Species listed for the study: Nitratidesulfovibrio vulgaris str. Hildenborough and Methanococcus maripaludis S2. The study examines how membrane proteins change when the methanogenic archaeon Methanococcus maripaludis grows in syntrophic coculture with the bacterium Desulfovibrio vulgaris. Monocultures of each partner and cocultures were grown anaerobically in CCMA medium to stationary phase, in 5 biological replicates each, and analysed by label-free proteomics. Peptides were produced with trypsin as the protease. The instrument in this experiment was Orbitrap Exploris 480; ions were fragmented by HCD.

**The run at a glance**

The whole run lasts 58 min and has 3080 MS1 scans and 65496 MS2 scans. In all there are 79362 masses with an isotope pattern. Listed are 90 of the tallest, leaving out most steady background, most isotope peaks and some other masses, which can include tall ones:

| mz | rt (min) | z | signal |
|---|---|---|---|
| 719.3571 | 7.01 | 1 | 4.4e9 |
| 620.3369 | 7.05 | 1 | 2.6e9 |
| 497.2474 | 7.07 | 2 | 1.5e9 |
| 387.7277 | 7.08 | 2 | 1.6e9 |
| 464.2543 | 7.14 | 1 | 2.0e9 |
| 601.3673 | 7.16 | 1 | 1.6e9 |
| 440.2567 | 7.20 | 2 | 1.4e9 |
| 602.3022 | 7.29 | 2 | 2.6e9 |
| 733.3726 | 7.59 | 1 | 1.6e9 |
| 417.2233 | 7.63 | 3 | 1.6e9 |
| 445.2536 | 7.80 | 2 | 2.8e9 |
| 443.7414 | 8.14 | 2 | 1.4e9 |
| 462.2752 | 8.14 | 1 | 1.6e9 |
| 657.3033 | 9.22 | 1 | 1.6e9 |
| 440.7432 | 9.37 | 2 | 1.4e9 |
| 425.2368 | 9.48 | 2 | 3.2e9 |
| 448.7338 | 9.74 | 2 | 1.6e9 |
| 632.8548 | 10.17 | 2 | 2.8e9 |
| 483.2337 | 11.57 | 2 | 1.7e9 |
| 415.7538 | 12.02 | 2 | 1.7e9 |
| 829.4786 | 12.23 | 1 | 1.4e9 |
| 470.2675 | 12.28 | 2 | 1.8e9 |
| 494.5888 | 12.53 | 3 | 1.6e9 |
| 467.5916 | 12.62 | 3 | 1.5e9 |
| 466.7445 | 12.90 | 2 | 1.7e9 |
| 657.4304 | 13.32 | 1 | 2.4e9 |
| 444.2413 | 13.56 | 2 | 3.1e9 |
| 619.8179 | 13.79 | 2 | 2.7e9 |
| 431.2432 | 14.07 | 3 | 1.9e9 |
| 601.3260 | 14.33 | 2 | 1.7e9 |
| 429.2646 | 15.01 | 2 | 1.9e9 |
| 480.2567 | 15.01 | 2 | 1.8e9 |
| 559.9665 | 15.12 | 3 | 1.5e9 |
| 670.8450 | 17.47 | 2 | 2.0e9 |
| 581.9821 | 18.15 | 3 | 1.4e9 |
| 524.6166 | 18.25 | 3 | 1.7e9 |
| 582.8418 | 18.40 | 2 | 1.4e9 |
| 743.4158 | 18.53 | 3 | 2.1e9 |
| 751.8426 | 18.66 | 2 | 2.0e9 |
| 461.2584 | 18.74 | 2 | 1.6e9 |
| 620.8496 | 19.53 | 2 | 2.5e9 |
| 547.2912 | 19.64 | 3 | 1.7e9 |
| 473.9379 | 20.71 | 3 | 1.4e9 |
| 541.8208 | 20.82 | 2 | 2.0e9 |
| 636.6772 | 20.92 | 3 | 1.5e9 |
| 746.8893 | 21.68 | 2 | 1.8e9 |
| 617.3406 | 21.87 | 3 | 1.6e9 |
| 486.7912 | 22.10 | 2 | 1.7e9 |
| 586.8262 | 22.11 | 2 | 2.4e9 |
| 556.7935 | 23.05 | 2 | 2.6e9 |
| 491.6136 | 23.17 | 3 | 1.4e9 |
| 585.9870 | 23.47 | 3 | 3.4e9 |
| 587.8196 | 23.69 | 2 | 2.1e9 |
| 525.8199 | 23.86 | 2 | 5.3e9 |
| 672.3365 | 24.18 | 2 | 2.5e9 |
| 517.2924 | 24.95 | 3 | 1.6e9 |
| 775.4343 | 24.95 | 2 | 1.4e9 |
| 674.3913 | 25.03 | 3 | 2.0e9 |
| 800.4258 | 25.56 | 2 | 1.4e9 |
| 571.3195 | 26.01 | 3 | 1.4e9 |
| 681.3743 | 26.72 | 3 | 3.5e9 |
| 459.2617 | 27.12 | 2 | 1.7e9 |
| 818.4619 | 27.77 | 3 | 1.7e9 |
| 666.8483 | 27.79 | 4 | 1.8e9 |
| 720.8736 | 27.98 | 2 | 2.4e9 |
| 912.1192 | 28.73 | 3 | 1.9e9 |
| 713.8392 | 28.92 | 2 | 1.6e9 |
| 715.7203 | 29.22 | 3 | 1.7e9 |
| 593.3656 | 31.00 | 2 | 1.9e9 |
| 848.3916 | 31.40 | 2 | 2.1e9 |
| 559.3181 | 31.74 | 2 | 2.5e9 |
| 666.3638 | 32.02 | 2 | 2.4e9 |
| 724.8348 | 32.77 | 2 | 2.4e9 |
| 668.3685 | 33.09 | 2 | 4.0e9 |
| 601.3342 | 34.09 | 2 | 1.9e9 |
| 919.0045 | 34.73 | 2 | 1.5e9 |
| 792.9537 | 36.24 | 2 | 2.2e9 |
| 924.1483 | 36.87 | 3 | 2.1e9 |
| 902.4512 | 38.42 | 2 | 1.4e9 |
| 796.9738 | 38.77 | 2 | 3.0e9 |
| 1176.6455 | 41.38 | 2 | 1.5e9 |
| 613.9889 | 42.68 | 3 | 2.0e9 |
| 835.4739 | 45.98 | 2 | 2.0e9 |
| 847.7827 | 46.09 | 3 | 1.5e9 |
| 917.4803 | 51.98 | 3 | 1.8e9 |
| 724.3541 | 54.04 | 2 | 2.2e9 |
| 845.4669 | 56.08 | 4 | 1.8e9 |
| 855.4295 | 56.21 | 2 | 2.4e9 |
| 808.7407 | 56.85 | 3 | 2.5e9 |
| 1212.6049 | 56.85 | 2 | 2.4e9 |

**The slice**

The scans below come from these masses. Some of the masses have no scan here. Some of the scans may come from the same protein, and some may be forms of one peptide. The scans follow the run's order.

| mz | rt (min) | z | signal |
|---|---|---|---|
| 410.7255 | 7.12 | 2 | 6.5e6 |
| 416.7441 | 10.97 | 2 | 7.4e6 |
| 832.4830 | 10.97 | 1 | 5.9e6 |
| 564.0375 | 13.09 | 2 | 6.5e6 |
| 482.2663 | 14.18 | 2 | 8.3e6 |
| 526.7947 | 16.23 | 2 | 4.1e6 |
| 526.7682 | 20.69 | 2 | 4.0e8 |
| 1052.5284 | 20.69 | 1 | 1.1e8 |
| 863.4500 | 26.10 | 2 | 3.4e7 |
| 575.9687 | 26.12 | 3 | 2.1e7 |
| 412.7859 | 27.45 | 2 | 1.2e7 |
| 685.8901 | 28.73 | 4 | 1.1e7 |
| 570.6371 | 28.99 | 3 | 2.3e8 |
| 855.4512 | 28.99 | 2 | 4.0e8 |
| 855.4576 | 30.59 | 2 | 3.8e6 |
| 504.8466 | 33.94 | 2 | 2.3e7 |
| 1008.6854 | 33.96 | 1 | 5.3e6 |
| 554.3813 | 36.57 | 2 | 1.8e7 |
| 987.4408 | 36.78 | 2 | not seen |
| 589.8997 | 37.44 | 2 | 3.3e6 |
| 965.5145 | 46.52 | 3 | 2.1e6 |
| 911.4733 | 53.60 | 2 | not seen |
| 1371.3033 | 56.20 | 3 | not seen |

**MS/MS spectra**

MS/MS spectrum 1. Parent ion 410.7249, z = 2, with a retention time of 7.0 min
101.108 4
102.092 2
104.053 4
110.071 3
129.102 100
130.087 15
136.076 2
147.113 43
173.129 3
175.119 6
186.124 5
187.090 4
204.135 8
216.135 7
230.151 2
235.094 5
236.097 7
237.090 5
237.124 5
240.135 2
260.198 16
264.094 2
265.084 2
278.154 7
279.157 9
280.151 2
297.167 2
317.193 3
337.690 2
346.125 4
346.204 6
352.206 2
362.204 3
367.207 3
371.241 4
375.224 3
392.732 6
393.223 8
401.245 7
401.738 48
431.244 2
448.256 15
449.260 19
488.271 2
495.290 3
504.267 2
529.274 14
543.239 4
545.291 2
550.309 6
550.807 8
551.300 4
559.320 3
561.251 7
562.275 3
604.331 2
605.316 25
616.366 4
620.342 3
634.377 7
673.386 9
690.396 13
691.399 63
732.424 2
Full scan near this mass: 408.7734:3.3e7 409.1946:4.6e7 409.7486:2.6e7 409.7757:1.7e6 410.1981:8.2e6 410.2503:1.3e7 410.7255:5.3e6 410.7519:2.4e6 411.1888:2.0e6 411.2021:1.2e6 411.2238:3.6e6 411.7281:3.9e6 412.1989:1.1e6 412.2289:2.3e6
Fragment annotation: K immonium = 101.108; y1-H2O = 129.102; y1-NH3 = 130.087; y1 = 147.113; b2 = 216.135; y2 = 260.198; int TED = 346.125; y6(2+) = 367.207; y3 = 375.224; y4 = 504.267; b5-H2O = 543.239; b5 = 561.251; y5 = 605.316
First choice: SKTEDLK (likely, 65%); or SKTEDIK (unlikely, 30%)
The I/L forms fit the peaks equally well.

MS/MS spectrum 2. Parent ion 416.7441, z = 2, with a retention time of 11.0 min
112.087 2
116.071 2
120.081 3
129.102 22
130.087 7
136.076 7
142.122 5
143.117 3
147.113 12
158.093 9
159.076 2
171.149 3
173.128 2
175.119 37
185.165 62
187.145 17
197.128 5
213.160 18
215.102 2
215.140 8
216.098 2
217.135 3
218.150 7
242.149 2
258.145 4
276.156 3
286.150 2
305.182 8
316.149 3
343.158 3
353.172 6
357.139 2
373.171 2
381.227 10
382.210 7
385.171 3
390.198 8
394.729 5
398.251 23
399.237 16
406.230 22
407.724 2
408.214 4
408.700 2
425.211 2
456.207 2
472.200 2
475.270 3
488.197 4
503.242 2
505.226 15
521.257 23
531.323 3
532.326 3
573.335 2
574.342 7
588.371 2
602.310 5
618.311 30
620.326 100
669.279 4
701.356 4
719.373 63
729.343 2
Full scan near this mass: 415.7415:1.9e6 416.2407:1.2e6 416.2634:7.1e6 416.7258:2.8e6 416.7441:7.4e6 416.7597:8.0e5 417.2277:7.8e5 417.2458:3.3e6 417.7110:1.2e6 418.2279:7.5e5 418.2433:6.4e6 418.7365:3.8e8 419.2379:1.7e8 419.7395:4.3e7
Fragment annotation: y1-H2O = 129.102; y1-NH3 = 130.087; y1 = 147.113; int SA = 159.076; a2 = 185.165; b2 = 213.160; int VD = 215.102; y2 = 218.150; y3 = 305.182; int VDT = 316.149; y4 = 406.230; y5-H2O = 503.242; y5 = 521.257; y6-H2O = 602.310; y6 = 620.326
First choice: IVVDTSAK (confident, 99%)

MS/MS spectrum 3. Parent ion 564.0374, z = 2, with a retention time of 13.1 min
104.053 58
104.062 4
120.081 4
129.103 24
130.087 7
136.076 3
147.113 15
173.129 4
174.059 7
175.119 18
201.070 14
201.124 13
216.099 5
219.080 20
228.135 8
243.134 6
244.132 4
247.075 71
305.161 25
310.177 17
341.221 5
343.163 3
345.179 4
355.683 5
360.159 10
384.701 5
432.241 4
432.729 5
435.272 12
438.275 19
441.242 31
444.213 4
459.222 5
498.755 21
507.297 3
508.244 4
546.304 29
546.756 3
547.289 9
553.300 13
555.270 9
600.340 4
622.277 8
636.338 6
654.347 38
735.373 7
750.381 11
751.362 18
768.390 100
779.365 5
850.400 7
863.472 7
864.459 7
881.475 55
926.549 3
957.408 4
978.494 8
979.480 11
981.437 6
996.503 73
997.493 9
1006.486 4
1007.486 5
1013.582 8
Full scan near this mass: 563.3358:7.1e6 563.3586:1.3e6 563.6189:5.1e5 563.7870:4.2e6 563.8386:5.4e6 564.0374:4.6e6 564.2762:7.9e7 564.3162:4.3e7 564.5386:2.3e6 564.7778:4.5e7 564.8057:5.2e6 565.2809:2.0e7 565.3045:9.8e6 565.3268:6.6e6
Fragment annotation: nothing assigned
First choice: unidentified
Seems to contain ions of: MDINTDKYK, charge 2, m/z 564.28; its peaks: y1 = 147.113; b2 = 247.075; y2 = 310.177; b3 = 360.159; y4 = 553.300; y5 = 654.347; y6 = 768.390; y7 = 881.475; b8 = 981.437; y8 = 996.503

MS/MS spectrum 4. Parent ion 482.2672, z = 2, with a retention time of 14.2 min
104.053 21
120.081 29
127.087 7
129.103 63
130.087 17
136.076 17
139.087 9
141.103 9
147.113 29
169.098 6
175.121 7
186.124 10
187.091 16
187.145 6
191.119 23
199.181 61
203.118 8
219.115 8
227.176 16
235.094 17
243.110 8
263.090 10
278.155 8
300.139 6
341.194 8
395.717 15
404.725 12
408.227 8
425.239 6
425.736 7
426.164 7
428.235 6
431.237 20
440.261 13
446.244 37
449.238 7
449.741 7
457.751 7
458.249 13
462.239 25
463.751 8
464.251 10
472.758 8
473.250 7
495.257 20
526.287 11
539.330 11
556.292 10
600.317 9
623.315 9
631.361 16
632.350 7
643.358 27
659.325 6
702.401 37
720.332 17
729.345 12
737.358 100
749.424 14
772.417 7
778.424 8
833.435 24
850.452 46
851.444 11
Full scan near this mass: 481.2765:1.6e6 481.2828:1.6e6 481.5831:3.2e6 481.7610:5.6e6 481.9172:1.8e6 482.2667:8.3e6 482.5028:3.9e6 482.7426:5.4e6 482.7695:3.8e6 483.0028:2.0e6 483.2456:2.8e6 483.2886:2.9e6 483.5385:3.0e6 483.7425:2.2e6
Fragment annotation: F immonium = 120.081; y1-H2O = 129.103; y1-NH3 = 130.087; y1 = 147.113; a2 = 199.181; b2 = 227.176; y3 = 408.227; y4 = 495.257; y5 = 623.315; y6-NH3 = 720.332; y6 = 737.358; y7 = 850.452
First choice: IINQSNFK (confident, 99%)

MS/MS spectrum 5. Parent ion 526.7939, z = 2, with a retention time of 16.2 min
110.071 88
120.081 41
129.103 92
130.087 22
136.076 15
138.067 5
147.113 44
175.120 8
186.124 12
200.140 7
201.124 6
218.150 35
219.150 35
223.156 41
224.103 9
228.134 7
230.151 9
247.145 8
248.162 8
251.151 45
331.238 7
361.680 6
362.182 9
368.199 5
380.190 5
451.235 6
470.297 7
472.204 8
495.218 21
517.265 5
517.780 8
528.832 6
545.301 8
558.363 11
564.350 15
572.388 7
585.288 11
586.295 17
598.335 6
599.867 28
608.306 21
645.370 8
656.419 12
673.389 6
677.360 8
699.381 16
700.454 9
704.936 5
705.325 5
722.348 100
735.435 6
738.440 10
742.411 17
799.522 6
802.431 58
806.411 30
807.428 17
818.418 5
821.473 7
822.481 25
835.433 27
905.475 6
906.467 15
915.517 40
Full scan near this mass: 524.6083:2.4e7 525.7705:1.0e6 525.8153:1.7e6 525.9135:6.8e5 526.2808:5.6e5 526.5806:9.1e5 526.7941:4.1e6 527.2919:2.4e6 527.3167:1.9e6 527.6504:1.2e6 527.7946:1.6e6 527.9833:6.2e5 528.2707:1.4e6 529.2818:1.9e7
Fragment annotation: H immonium = 110.071; y1-H2O = 129.103; y1-NH3 = 130.087; y1 = 147.113; y2-H2O = 200.140; y2-NH3 = 201.124; y2 = 218.150; a2 = 223.156; int LN = 228.134; b2 = 251.151; y3 = 331.238; b6(2+) = 361.680; b3-H2O = 362.182; b3 = 380.190; int EDLN = 472.204; b4 = 495.218; y5 = 558.363; b5 = 608.306; y6 = 673.389; b6-NH3 = 705.325; b6 = 722.348; y7 = 802.431; b7 = 835.433; b8 = 906.467; y8 = 915.517
First choice: HLEDLNIAK (confident, 99%)

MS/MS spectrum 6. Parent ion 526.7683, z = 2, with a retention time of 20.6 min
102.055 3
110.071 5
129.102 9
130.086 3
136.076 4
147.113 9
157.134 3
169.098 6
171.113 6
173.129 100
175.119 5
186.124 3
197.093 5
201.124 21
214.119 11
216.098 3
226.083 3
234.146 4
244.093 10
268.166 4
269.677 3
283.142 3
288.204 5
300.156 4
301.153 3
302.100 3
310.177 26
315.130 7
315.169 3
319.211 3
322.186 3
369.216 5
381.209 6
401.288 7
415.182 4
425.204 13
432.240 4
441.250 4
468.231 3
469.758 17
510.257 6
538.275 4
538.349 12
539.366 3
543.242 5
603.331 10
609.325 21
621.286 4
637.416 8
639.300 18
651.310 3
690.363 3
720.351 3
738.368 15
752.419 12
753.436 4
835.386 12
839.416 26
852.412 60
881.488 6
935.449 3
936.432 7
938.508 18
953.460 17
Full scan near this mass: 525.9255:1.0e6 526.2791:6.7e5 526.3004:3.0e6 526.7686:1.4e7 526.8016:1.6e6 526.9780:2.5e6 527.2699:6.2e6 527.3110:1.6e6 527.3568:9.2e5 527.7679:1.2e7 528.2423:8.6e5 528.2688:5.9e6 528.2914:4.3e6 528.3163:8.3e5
Fragment annotation: E immonium = 102.055; y1-H2O = 129.102; y1-NH3 = 130.086; Y immonium = 136.076; y1 = 147.113; a2 = 173.129; b2 = 201.124; int NE-CO = 216.098; int NE-H2O = 226.083; int NE = 244.093; y2 = 310.177; int NEA = 315.130; b3 = 315.169; y3 = 425.204; y5 = 609.325; y6-H2O = 720.351; y6 = 738.368; y7-NH3 = 835.386; y7 = 852.412
First choice: SLNEALDYK (probable, 95%)
Looks chimeric with: LGEDVHLLR, charge 2, m/z 526.30; its peaks: b2 = 171.113; y1 = 175.119; y2 = 288.204; b3 = 300.156; y3 = 401.288; b4 = 415.182; y4 = 538.349; y5 = 637.416; b6 = 651.310; y7 = 881.488; y8 = 938.508

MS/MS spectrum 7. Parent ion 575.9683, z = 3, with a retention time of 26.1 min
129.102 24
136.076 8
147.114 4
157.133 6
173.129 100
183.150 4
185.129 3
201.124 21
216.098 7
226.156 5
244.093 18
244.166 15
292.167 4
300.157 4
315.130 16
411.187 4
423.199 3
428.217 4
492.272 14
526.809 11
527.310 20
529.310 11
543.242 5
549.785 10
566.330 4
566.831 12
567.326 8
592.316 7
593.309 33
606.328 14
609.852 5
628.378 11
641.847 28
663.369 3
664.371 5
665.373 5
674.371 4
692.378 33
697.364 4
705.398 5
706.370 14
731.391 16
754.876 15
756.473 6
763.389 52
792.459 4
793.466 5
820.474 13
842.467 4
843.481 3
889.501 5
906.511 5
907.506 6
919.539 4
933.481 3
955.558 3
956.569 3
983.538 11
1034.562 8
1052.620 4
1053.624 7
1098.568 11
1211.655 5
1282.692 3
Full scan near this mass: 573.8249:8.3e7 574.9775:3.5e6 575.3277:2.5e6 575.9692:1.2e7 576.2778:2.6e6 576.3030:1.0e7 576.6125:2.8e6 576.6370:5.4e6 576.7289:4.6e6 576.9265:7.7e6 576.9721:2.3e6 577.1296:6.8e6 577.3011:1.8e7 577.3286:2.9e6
Compared with scan 6, this peptide measures about 673.36 Da heavier. Shared peaks include that scan's b2. Shifted by that mass: scan 6's y1 to 820.474 (y7 here), y2 to 983.538 (y8 here), y3 to 1098.568 (y9 here), y5 to 1282.692 (y11 here).
Fragment annotation: Y immonium = 136.076; int AL-CO = 157.133; a2 = 173.129; int AL = 185.129; b2 = 201.124; int NE-CO = 216.098; int NE = 244.093; int YK = 292.167; int ALD = 300.157; int NEA = 315.130; y3 = 423.199; int LNEA = 428.217; y8(2+) = 492.272; y5-CH4SO = 529.310; y9(2+) = 549.785; y5 = 593.309; y10(2+) = 606.328; y11-CH4SO(2+) = 609.852; y6-CH4SO = 628.378; y11(2+) = 641.847; y6-H2O = 674.371; y6 = 692.378; y12-H2O(2+) = 697.364; y12(2+) = 706.370; y13-CH4SO(2+) = 731.391; y13-NH3(2+) = 754.876; y7-CH4SO = 756.473; y13(2+) = 763.389; y7 = 820.474; y8-CH4SO = 919.539; y8 = 983.538; y9-CH4SO = 1034.562; y9 = 1098.568; y10 = 1211.655; y11 = 1282.692
First choice: SLNEALDYKVGLM[Oxidation]TR (confident, 99%)

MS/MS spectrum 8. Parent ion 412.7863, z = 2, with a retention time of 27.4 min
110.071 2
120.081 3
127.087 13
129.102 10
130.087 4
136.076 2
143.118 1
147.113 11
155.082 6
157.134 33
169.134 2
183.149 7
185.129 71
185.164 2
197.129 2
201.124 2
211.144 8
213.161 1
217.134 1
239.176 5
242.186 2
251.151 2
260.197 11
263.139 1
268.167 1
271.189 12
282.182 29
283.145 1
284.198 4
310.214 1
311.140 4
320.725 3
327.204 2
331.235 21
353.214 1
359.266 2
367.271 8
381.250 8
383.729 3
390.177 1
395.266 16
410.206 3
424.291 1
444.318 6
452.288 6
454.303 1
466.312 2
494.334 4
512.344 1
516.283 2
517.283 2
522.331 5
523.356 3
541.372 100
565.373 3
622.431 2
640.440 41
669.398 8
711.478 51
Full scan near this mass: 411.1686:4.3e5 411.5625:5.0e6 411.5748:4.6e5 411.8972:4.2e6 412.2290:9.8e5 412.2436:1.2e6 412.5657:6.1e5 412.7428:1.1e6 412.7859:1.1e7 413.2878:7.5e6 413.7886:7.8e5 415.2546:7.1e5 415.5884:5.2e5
Fragment annotation: y1-H2O = 129.102; y1-NH3 = 130.087; y1 = 147.113; a2 = 157.134; int VP-CO = 169.134; int PI-CO = 183.149; b2 = 185.129; int VP = 197.129; int PI = 211.144; y2-H2O = 242.186; y2 = 260.197; int AVP = 268.167; y5(2+) = 271.189; int PIA = 282.182; b3 = 284.198; int VPI = 310.214; y6(2+) = 320.725; y3 = 331.235; b4 = 381.250; int PIAL = 395.266; y4 = 444.318; b5 = 494.334; y5 = 541.372; b6 = 565.373; y6 = 640.440; y7 = 711.478
First choice: IAVPIALK (confident, 99%)

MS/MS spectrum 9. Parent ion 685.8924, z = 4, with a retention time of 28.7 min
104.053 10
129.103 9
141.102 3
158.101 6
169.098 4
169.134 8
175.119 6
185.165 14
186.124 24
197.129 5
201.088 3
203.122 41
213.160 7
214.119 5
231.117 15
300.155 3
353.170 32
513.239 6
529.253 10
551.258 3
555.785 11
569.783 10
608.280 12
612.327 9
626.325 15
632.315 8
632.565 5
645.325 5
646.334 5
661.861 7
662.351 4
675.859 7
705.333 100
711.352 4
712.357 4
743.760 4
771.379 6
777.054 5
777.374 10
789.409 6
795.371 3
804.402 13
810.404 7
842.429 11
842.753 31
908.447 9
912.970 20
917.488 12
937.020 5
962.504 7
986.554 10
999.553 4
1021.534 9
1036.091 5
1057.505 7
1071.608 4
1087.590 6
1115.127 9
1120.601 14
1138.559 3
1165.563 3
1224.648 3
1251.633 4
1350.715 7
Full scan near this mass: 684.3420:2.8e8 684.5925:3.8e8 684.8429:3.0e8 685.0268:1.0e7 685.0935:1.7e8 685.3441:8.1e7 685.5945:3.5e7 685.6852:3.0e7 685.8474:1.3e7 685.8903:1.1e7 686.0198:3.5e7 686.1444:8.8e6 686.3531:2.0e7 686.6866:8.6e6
Fragment annotation: nothing assigned
First choice: no peptide assigned

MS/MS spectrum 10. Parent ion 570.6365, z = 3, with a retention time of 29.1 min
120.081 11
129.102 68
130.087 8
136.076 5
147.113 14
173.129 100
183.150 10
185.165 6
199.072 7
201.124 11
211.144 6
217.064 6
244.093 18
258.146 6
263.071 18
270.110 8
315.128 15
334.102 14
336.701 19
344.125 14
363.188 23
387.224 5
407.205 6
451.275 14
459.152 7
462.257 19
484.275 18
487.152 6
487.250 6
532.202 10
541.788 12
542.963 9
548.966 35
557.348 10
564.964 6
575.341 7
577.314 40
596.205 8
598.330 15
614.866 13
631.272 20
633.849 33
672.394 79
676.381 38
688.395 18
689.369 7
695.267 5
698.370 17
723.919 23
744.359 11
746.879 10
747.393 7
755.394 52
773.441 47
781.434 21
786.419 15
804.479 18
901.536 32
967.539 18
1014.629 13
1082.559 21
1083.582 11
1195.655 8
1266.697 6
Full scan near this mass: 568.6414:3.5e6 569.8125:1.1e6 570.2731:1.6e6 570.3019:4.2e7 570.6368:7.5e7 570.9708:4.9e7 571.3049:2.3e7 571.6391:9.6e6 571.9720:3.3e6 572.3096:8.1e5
Against scan 7, this peptide measures about 16.00 Da lighter. The peaks in common include scan 7's b2. Moved by the same mass: scan 7's y3 to 407.205, y5 to 577.314, y6 to 676.381, y7 to 804.479, y8 to 967.539.
Fragment annotation: Y immonium = 136.076; a2 = 173.129; b2 = 201.124; int NEA = 315.128; y3 = 407.205; y8(2+) = 484.275; y9(2+) = 541.788; parent-NH3(3+) = 564.964; y5 = 577.314; y10(2+) = 598.330; y11(2+) = 633.849; y6 = 676.381; y12-H2O(2+) = 689.369; y12(2+) = 698.370; y13-NH3(2+) = 746.879; y13(2+) = 755.394; y7 = 804.479; y8 = 967.539; y9 = 1082.559; y10 = 1195.655; y11 = 1266.697
First choice: SLNEALDYKVGLMTR (confident, 99%)
Looks chimeric with: M[Oxidation]DAFDVIKTPIVSEK, charge 3, m/z 570.30; its peaks: y1 = 147.113; b2 = 263.071; y3 = 363.188; y4 = 462.257; y5 = 575.341; b5 = 596.205; y6 = 672.394; b6 = 695.267; y7 = 773.441; y8 = 901.536; y9 = 1014.629

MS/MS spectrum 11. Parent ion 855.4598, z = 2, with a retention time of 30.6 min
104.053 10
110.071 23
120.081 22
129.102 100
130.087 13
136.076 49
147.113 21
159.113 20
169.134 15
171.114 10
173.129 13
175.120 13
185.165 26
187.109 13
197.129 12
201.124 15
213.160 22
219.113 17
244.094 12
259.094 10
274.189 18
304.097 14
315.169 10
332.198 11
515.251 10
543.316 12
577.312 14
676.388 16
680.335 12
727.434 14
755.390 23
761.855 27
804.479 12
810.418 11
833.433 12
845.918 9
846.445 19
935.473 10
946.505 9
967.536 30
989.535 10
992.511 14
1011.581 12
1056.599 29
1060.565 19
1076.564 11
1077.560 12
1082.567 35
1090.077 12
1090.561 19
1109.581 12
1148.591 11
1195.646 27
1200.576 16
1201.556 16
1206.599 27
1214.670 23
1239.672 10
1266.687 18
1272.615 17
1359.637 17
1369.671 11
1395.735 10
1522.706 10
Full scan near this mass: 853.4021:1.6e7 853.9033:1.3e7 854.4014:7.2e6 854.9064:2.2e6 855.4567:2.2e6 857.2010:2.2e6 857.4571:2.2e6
The same neutral mass as scan 10, in a different charge state, but 2 min later. Recurring here: scan 10's y5, y6, y7, y8, y9, y10, y11 and y13(2+).
Fragment annotation: M immonium = 104.053; Y immonium = 136.076; a2 = 173.129; y1 = 175.120; b2 = 201.124; b3 = 315.169; b5 = 515.251; y5 = 577.312; y6 = 676.388; y13(2+) = 755.390; y7 = 804.479; parent-H2O(2+) = 846.445; y8 = 967.536; y9 = 1082.567; y10 = 1195.646; y11 = 1266.687; y12 = 1395.735
First choice: SLNEALDYKVGLMTR (probable, 90%)

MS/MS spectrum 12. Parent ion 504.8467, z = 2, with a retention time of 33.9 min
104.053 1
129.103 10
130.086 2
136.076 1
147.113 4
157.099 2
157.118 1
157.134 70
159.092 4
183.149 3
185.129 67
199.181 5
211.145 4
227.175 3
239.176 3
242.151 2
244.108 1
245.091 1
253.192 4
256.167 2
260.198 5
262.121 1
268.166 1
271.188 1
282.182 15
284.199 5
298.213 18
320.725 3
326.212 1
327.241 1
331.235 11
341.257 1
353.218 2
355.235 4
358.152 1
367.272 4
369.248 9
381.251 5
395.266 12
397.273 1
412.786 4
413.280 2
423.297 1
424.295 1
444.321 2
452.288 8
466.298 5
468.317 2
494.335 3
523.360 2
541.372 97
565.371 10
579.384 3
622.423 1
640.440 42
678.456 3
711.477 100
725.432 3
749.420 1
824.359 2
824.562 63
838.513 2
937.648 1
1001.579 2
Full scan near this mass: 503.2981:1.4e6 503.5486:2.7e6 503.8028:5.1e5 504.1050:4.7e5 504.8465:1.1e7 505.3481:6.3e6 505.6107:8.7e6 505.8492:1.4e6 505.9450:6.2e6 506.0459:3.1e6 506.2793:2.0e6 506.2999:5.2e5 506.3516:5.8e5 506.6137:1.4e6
Relative to scan 8, this peptide measures about 184.12 Da heavier. Recurring here: that scan's y2, y3, y4, y5, y5(2+), y6, y6(2+) and y7. Moved by the same mass: scan 8's b2 to 369.248 (b4 here), b3 to 468.317 (b5 here), b4 to 565.371 (b6 here), b5 to 678.456 (b7 here).
Fragment annotation: y1-H2O = 129.103; y1-NH3 = 130.086; y1 = 147.113; a2 = 157.134; int PI-CO = 183.149; b2 = 185.129; int LI-CO = 199.181; int PI = 211.145; int LI = 227.175; y2 = 260.198; int AVP = 268.166; y5(2+) = 271.188; int PIA = 282.182; int IAV = 284.199; b3 = 298.213; y6(2+) = 320.725; y3 = 331.235; a4 = 341.257; b4 = 369.248; int IAVP = 381.251; int PIAL = 395.266; y8(2+) = 412.786; y4 = 444.321; b5 = 468.317; y5 = 541.372; b6 = 565.371; y6 = 640.440; b7 = 678.456; y7 = 711.477; y8 = 824.562; y9 = 937.648
First choice: ALIAVPIALK (confident, 99%)

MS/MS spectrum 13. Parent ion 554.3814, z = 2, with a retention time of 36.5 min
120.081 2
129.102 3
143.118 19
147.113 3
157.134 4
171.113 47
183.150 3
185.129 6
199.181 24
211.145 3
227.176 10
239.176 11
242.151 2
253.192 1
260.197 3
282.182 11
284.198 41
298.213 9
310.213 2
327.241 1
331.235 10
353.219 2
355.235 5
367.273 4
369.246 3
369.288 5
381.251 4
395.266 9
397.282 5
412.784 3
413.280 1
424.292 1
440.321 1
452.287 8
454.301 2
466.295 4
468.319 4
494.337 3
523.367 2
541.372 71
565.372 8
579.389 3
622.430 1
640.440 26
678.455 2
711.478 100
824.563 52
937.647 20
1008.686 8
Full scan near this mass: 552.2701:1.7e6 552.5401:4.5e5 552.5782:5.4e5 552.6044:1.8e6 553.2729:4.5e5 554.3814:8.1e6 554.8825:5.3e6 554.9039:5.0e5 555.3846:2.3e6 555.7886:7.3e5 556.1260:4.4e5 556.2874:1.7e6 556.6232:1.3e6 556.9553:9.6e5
Compared with scan 12, the neutral mass is about 99.07 Da heavier. The peaks in common include scan 12's y2, y3, y5, y6, y7, y8, y8(2+) and y9. Shifted by that mass: scan 12's b2 to 284.198 (b3 here), b3 to 397.282 (b4 here), b4 to 468.319 (b5 here).
Fragment annotation: y1-H2O = 129.102; a2 = 143.118; y1 = 147.113; int AL-CO = 157.134; b2 = 171.113; int PI-CO = 183.150; int AL = 185.129; int LI-CO = 199.181; int PI = 211.145; int LI = 227.176; y2 = 260.197; int PIA = 282.182; b3 = 284.198; int ALI = 298.213; int VPI = 310.213; y3 = 331.235; a4 = 369.288; int IAVP = 381.251; int PIAL = 395.266; b4 = 397.282; y8(2+) = 412.784; a5 = 440.321; b5 = 468.319; y5 = 541.372; y6 = 640.440; y7 = 711.478; y8 = 824.563; y9 = 937.647; y10 = 1008.686
First choice: VALIAVPIALK (confident, 99%)

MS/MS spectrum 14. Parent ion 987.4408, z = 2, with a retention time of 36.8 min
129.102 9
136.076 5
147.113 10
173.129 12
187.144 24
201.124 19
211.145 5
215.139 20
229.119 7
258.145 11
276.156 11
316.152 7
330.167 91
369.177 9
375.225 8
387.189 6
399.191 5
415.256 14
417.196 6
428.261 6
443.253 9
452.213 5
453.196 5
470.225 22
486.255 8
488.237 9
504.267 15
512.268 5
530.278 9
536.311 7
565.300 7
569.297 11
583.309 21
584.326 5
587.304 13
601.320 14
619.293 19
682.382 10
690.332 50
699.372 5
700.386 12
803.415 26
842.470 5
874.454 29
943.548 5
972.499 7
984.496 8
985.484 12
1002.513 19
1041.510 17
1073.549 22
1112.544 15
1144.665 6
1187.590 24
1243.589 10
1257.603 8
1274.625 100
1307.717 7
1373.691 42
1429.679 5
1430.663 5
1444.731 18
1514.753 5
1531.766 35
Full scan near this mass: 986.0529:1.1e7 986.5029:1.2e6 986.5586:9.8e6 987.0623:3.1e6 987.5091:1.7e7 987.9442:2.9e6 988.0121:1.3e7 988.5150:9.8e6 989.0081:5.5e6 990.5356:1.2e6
Fragment annotation: y1-H2O = 129.102; Y immonium = 136.076; y1 = 147.113; a2 = 173.129; b2 = 201.124; y2-H2O = 258.145; y2 = 276.156; b3 = 316.152; y4 = 536.311; y5 = 699.372; y8 = 984.496; y9 = 1041.510; y10 = 1112.544; y11 = 1243.589
First choice: TVDDNGEMAGGPMYFLEK (probable, 90%)
Looks chimeric with: TLDISAVSNAQAIADEVEK, charge 2, m/z 987.50; its peaks: b2 = 215.139; b3 = 330.167; y3 = 375.225; b4 = 443.253; y4 = 504.267; b6 = 601.320; y5 = 619.293; y6 = 690.332; b7 = 700.386; y7 = 803.415; y8 = 874.454; b10 = 972.499; y9 = 1002.513; y10 = 1073.549; y11 = 1187.590; y12 = 1274.625; y13 = 1373.691; y14 = 1444.731; y15 = 1531.766

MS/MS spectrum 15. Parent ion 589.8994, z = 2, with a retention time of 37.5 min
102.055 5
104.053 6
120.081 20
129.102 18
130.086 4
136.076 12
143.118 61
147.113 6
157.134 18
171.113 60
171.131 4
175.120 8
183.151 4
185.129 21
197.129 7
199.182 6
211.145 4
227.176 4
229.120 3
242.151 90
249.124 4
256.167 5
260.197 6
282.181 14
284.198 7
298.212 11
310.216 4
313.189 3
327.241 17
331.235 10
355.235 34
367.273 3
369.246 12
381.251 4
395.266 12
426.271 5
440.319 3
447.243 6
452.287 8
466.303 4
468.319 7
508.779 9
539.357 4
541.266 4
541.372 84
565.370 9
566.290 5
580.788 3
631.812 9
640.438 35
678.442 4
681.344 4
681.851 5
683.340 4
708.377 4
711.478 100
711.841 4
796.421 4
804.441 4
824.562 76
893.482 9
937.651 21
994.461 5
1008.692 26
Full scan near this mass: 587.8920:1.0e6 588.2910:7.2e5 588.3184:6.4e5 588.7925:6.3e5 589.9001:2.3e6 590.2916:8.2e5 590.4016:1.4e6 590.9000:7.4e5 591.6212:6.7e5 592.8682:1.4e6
Compared with scan 13, the neutral mass is about 71.04 Da heavier. Recurring here: scan 13's y2, y3, y5, y6, y7, y8, y9 and y10. Moved by the same mass: scan 13's b2 to 242.151 (b3 here), b3 to 355.235 (b4 here), b4 to 468.319 (b5 here), b5 to 539.357 (b6 here).
Fragment annotation: y1-H2O = 129.102; y1-NH3 = 130.086; a2 = 143.118; y1 = 147.113; int AL-CO = 157.134; b2 = 171.113; int PI-CO = 183.151; int AL = 185.129; int VP = 197.129; int LI-CO = 199.182; int PI = 211.145; int LI = 227.176; b3 = 242.151; y2 = 260.197; int PIA = 282.181; int VAL = 284.198; int ALI = 298.212; int VPI = 310.216; a4 = 327.241; y3 = 331.235; b4 = 355.235; int IAVP = 381.251; int PIAL = 395.266; b5 = 468.319; b6 = 539.357; y5 = 541.372; y6 = 640.438; y7 = 711.478; y8 = 824.562; y9 = 937.651; y10 = 1008.692
First choice: AVALIAVPIALK (confident, 99%)

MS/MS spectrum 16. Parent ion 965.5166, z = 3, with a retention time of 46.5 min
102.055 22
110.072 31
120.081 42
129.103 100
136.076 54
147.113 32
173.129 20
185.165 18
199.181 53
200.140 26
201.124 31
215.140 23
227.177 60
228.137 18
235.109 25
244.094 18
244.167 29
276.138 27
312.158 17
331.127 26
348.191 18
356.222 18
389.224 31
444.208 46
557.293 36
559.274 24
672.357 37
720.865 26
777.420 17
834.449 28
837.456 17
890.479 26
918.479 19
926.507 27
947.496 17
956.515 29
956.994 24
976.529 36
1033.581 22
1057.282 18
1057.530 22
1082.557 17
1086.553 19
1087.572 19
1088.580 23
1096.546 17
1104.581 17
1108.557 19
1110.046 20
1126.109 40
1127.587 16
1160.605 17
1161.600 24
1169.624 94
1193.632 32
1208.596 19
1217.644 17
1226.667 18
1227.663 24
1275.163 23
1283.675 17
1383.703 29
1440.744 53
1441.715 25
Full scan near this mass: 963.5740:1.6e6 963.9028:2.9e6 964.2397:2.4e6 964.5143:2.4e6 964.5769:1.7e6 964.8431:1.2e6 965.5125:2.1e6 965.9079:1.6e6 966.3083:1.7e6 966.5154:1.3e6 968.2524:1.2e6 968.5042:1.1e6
Fragment annotation: E immonium = 102.055; H immonium = 110.072; y1-H2O = 129.103; y1 = 147.113; a2 = 173.129; b2 = 201.124; b3-H2O = 312.158; int SEN = 331.127; b4 = 444.208; b5 = 557.293; y15(2+) = 720.865; y16(2+) = 777.420; y20(2+) = 976.529; y22-H2O(2+) = 1088.580; y23(2+) = 1126.109; y24-H2O(2+) = 1160.605; y24(2+) = 1169.624; y25-NH3(2+) = 1217.644; y14 = 1383.703; y15 = 1440.744
First choice: ISENISGEITAIILGPNHTGLGSGIATMK (likely, 75%); or ISENISGEITAIIIGPNHTGLGSGIATMK (unlikely, 15%)
The I/L forms fit the peaks equally well.

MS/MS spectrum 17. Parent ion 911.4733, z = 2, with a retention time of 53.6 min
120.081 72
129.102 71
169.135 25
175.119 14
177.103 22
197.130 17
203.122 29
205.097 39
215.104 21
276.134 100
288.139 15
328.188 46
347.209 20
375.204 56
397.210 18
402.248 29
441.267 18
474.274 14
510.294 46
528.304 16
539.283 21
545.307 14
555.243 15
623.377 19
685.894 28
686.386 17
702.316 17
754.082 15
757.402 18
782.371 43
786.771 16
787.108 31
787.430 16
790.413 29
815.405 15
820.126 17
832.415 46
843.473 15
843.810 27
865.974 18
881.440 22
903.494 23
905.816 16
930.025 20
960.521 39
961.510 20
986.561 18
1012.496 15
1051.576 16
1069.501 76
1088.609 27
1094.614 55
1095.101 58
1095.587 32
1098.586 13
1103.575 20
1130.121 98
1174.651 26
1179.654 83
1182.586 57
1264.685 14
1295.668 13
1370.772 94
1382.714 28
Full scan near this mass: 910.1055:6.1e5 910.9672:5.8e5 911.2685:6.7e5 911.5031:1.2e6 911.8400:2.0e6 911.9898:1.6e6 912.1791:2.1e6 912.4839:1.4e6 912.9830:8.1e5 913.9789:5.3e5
Fragment annotation: nothing assigned
First choice: no confident match
Seems to contain ions of: DVILSIIGMVGADGATYK, charge 2, m/z 911.98; its peaks: b2 = 215.104; b3 = 328.188; b4 = 441.267; b5 = 528.304; y5 = 539.283; y8 = 782.371; y9 = 881.440; y11 = 1069.501; y12 = 1182.586; y13 = 1295.668

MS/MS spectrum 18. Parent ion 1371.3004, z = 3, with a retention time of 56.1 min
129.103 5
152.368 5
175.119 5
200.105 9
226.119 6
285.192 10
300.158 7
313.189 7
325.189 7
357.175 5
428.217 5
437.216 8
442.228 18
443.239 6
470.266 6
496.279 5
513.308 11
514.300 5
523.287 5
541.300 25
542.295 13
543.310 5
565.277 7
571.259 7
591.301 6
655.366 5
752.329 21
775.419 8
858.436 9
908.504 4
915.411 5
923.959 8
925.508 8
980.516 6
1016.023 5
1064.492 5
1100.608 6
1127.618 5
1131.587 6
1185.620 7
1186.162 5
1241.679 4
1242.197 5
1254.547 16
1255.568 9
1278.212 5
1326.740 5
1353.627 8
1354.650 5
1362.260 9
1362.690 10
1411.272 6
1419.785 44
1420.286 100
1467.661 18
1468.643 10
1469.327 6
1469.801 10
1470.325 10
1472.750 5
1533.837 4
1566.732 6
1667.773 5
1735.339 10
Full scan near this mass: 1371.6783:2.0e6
Fragment annotation: nothing assigned
First choice: unknown

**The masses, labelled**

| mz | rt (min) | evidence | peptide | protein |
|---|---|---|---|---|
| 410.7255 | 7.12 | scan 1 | SKTEDLK (I or L uncertain) | Metallo-beta-lactamase domain-containing protein 1 (Q6LZV6) |
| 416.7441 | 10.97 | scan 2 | IVVDTSAK | Metallo-beta-lactamase domain-containing protein 1 (Q6LZV6) |
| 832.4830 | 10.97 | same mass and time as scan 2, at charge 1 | IVVDTSAK | Metallo-beta-lactamase domain-containing protein 1 (Q6LZV6) |
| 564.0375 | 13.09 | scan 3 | unlabelled | - |
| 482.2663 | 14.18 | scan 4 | IINQSNFK | Metallo-beta-lactamase domain-containing protein 1 (Q6LZV6) |
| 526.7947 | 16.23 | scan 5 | HLEDLNIAK | MMP1387 |
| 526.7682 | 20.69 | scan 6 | SLNEALDYK | or900 |
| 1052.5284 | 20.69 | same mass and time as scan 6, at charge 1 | SLNEALDYK | or900 |
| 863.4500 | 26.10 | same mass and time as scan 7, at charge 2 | SLNEALDYKVGLM[Oxidation]TR | or900 |
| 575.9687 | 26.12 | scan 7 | SLNEALDYKVGLM[Oxidation]TR | or900 |
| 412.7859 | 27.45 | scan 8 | IAVPIALK | or900 |
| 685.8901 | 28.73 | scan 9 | unlabelled | - |
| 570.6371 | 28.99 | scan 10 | SLNEALDYKVGLMTR | or900 |
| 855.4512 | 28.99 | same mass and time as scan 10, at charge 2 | SLNEALDYKVGLMTR | or900 |
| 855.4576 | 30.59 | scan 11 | SLNEALDYKVGLMTR | or900 |
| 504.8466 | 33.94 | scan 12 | ALIAVPIALK | or900 |
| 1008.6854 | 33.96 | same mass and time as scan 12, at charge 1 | ALIAVPIALK | or900 |
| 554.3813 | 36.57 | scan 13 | VALIAVPIALK | or900 |
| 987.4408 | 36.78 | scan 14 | TVDDNGEMAGGPMYFLEK | agcS |
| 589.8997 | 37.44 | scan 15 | AVALIAVPIALK | or900 |
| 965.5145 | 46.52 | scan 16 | ISENISGEITAIILGPNHTGLGSGIATMK (I or L uncertain) | MMP1387 |
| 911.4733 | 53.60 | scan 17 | unlabelled | - |
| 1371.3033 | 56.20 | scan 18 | unlabelled | - |

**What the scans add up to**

- Scans 1, 2 and 4: 3 peptides of Metallo-beta-lactamase domain-containing protein 1 (MMP0517, Q6LZV6). These scans cover residues 36-50 and 87-94 of its 176 residues.
- Scans 5 and 16: 2 peptides of MEMO1 family protein MMP1387 (MMP1387, P61652). These scans cover residues 70-98 and 147-155 of its 284 residues.
- Scans 6, 7, 8, 10, 11, 12, 13 and 15: 6 peptides of Tetrahydromethanopterin S-methyltransferase subunit A (or900, Q6LWY9). These scans cover residues 201-215 and 238-249 of its 253 residues.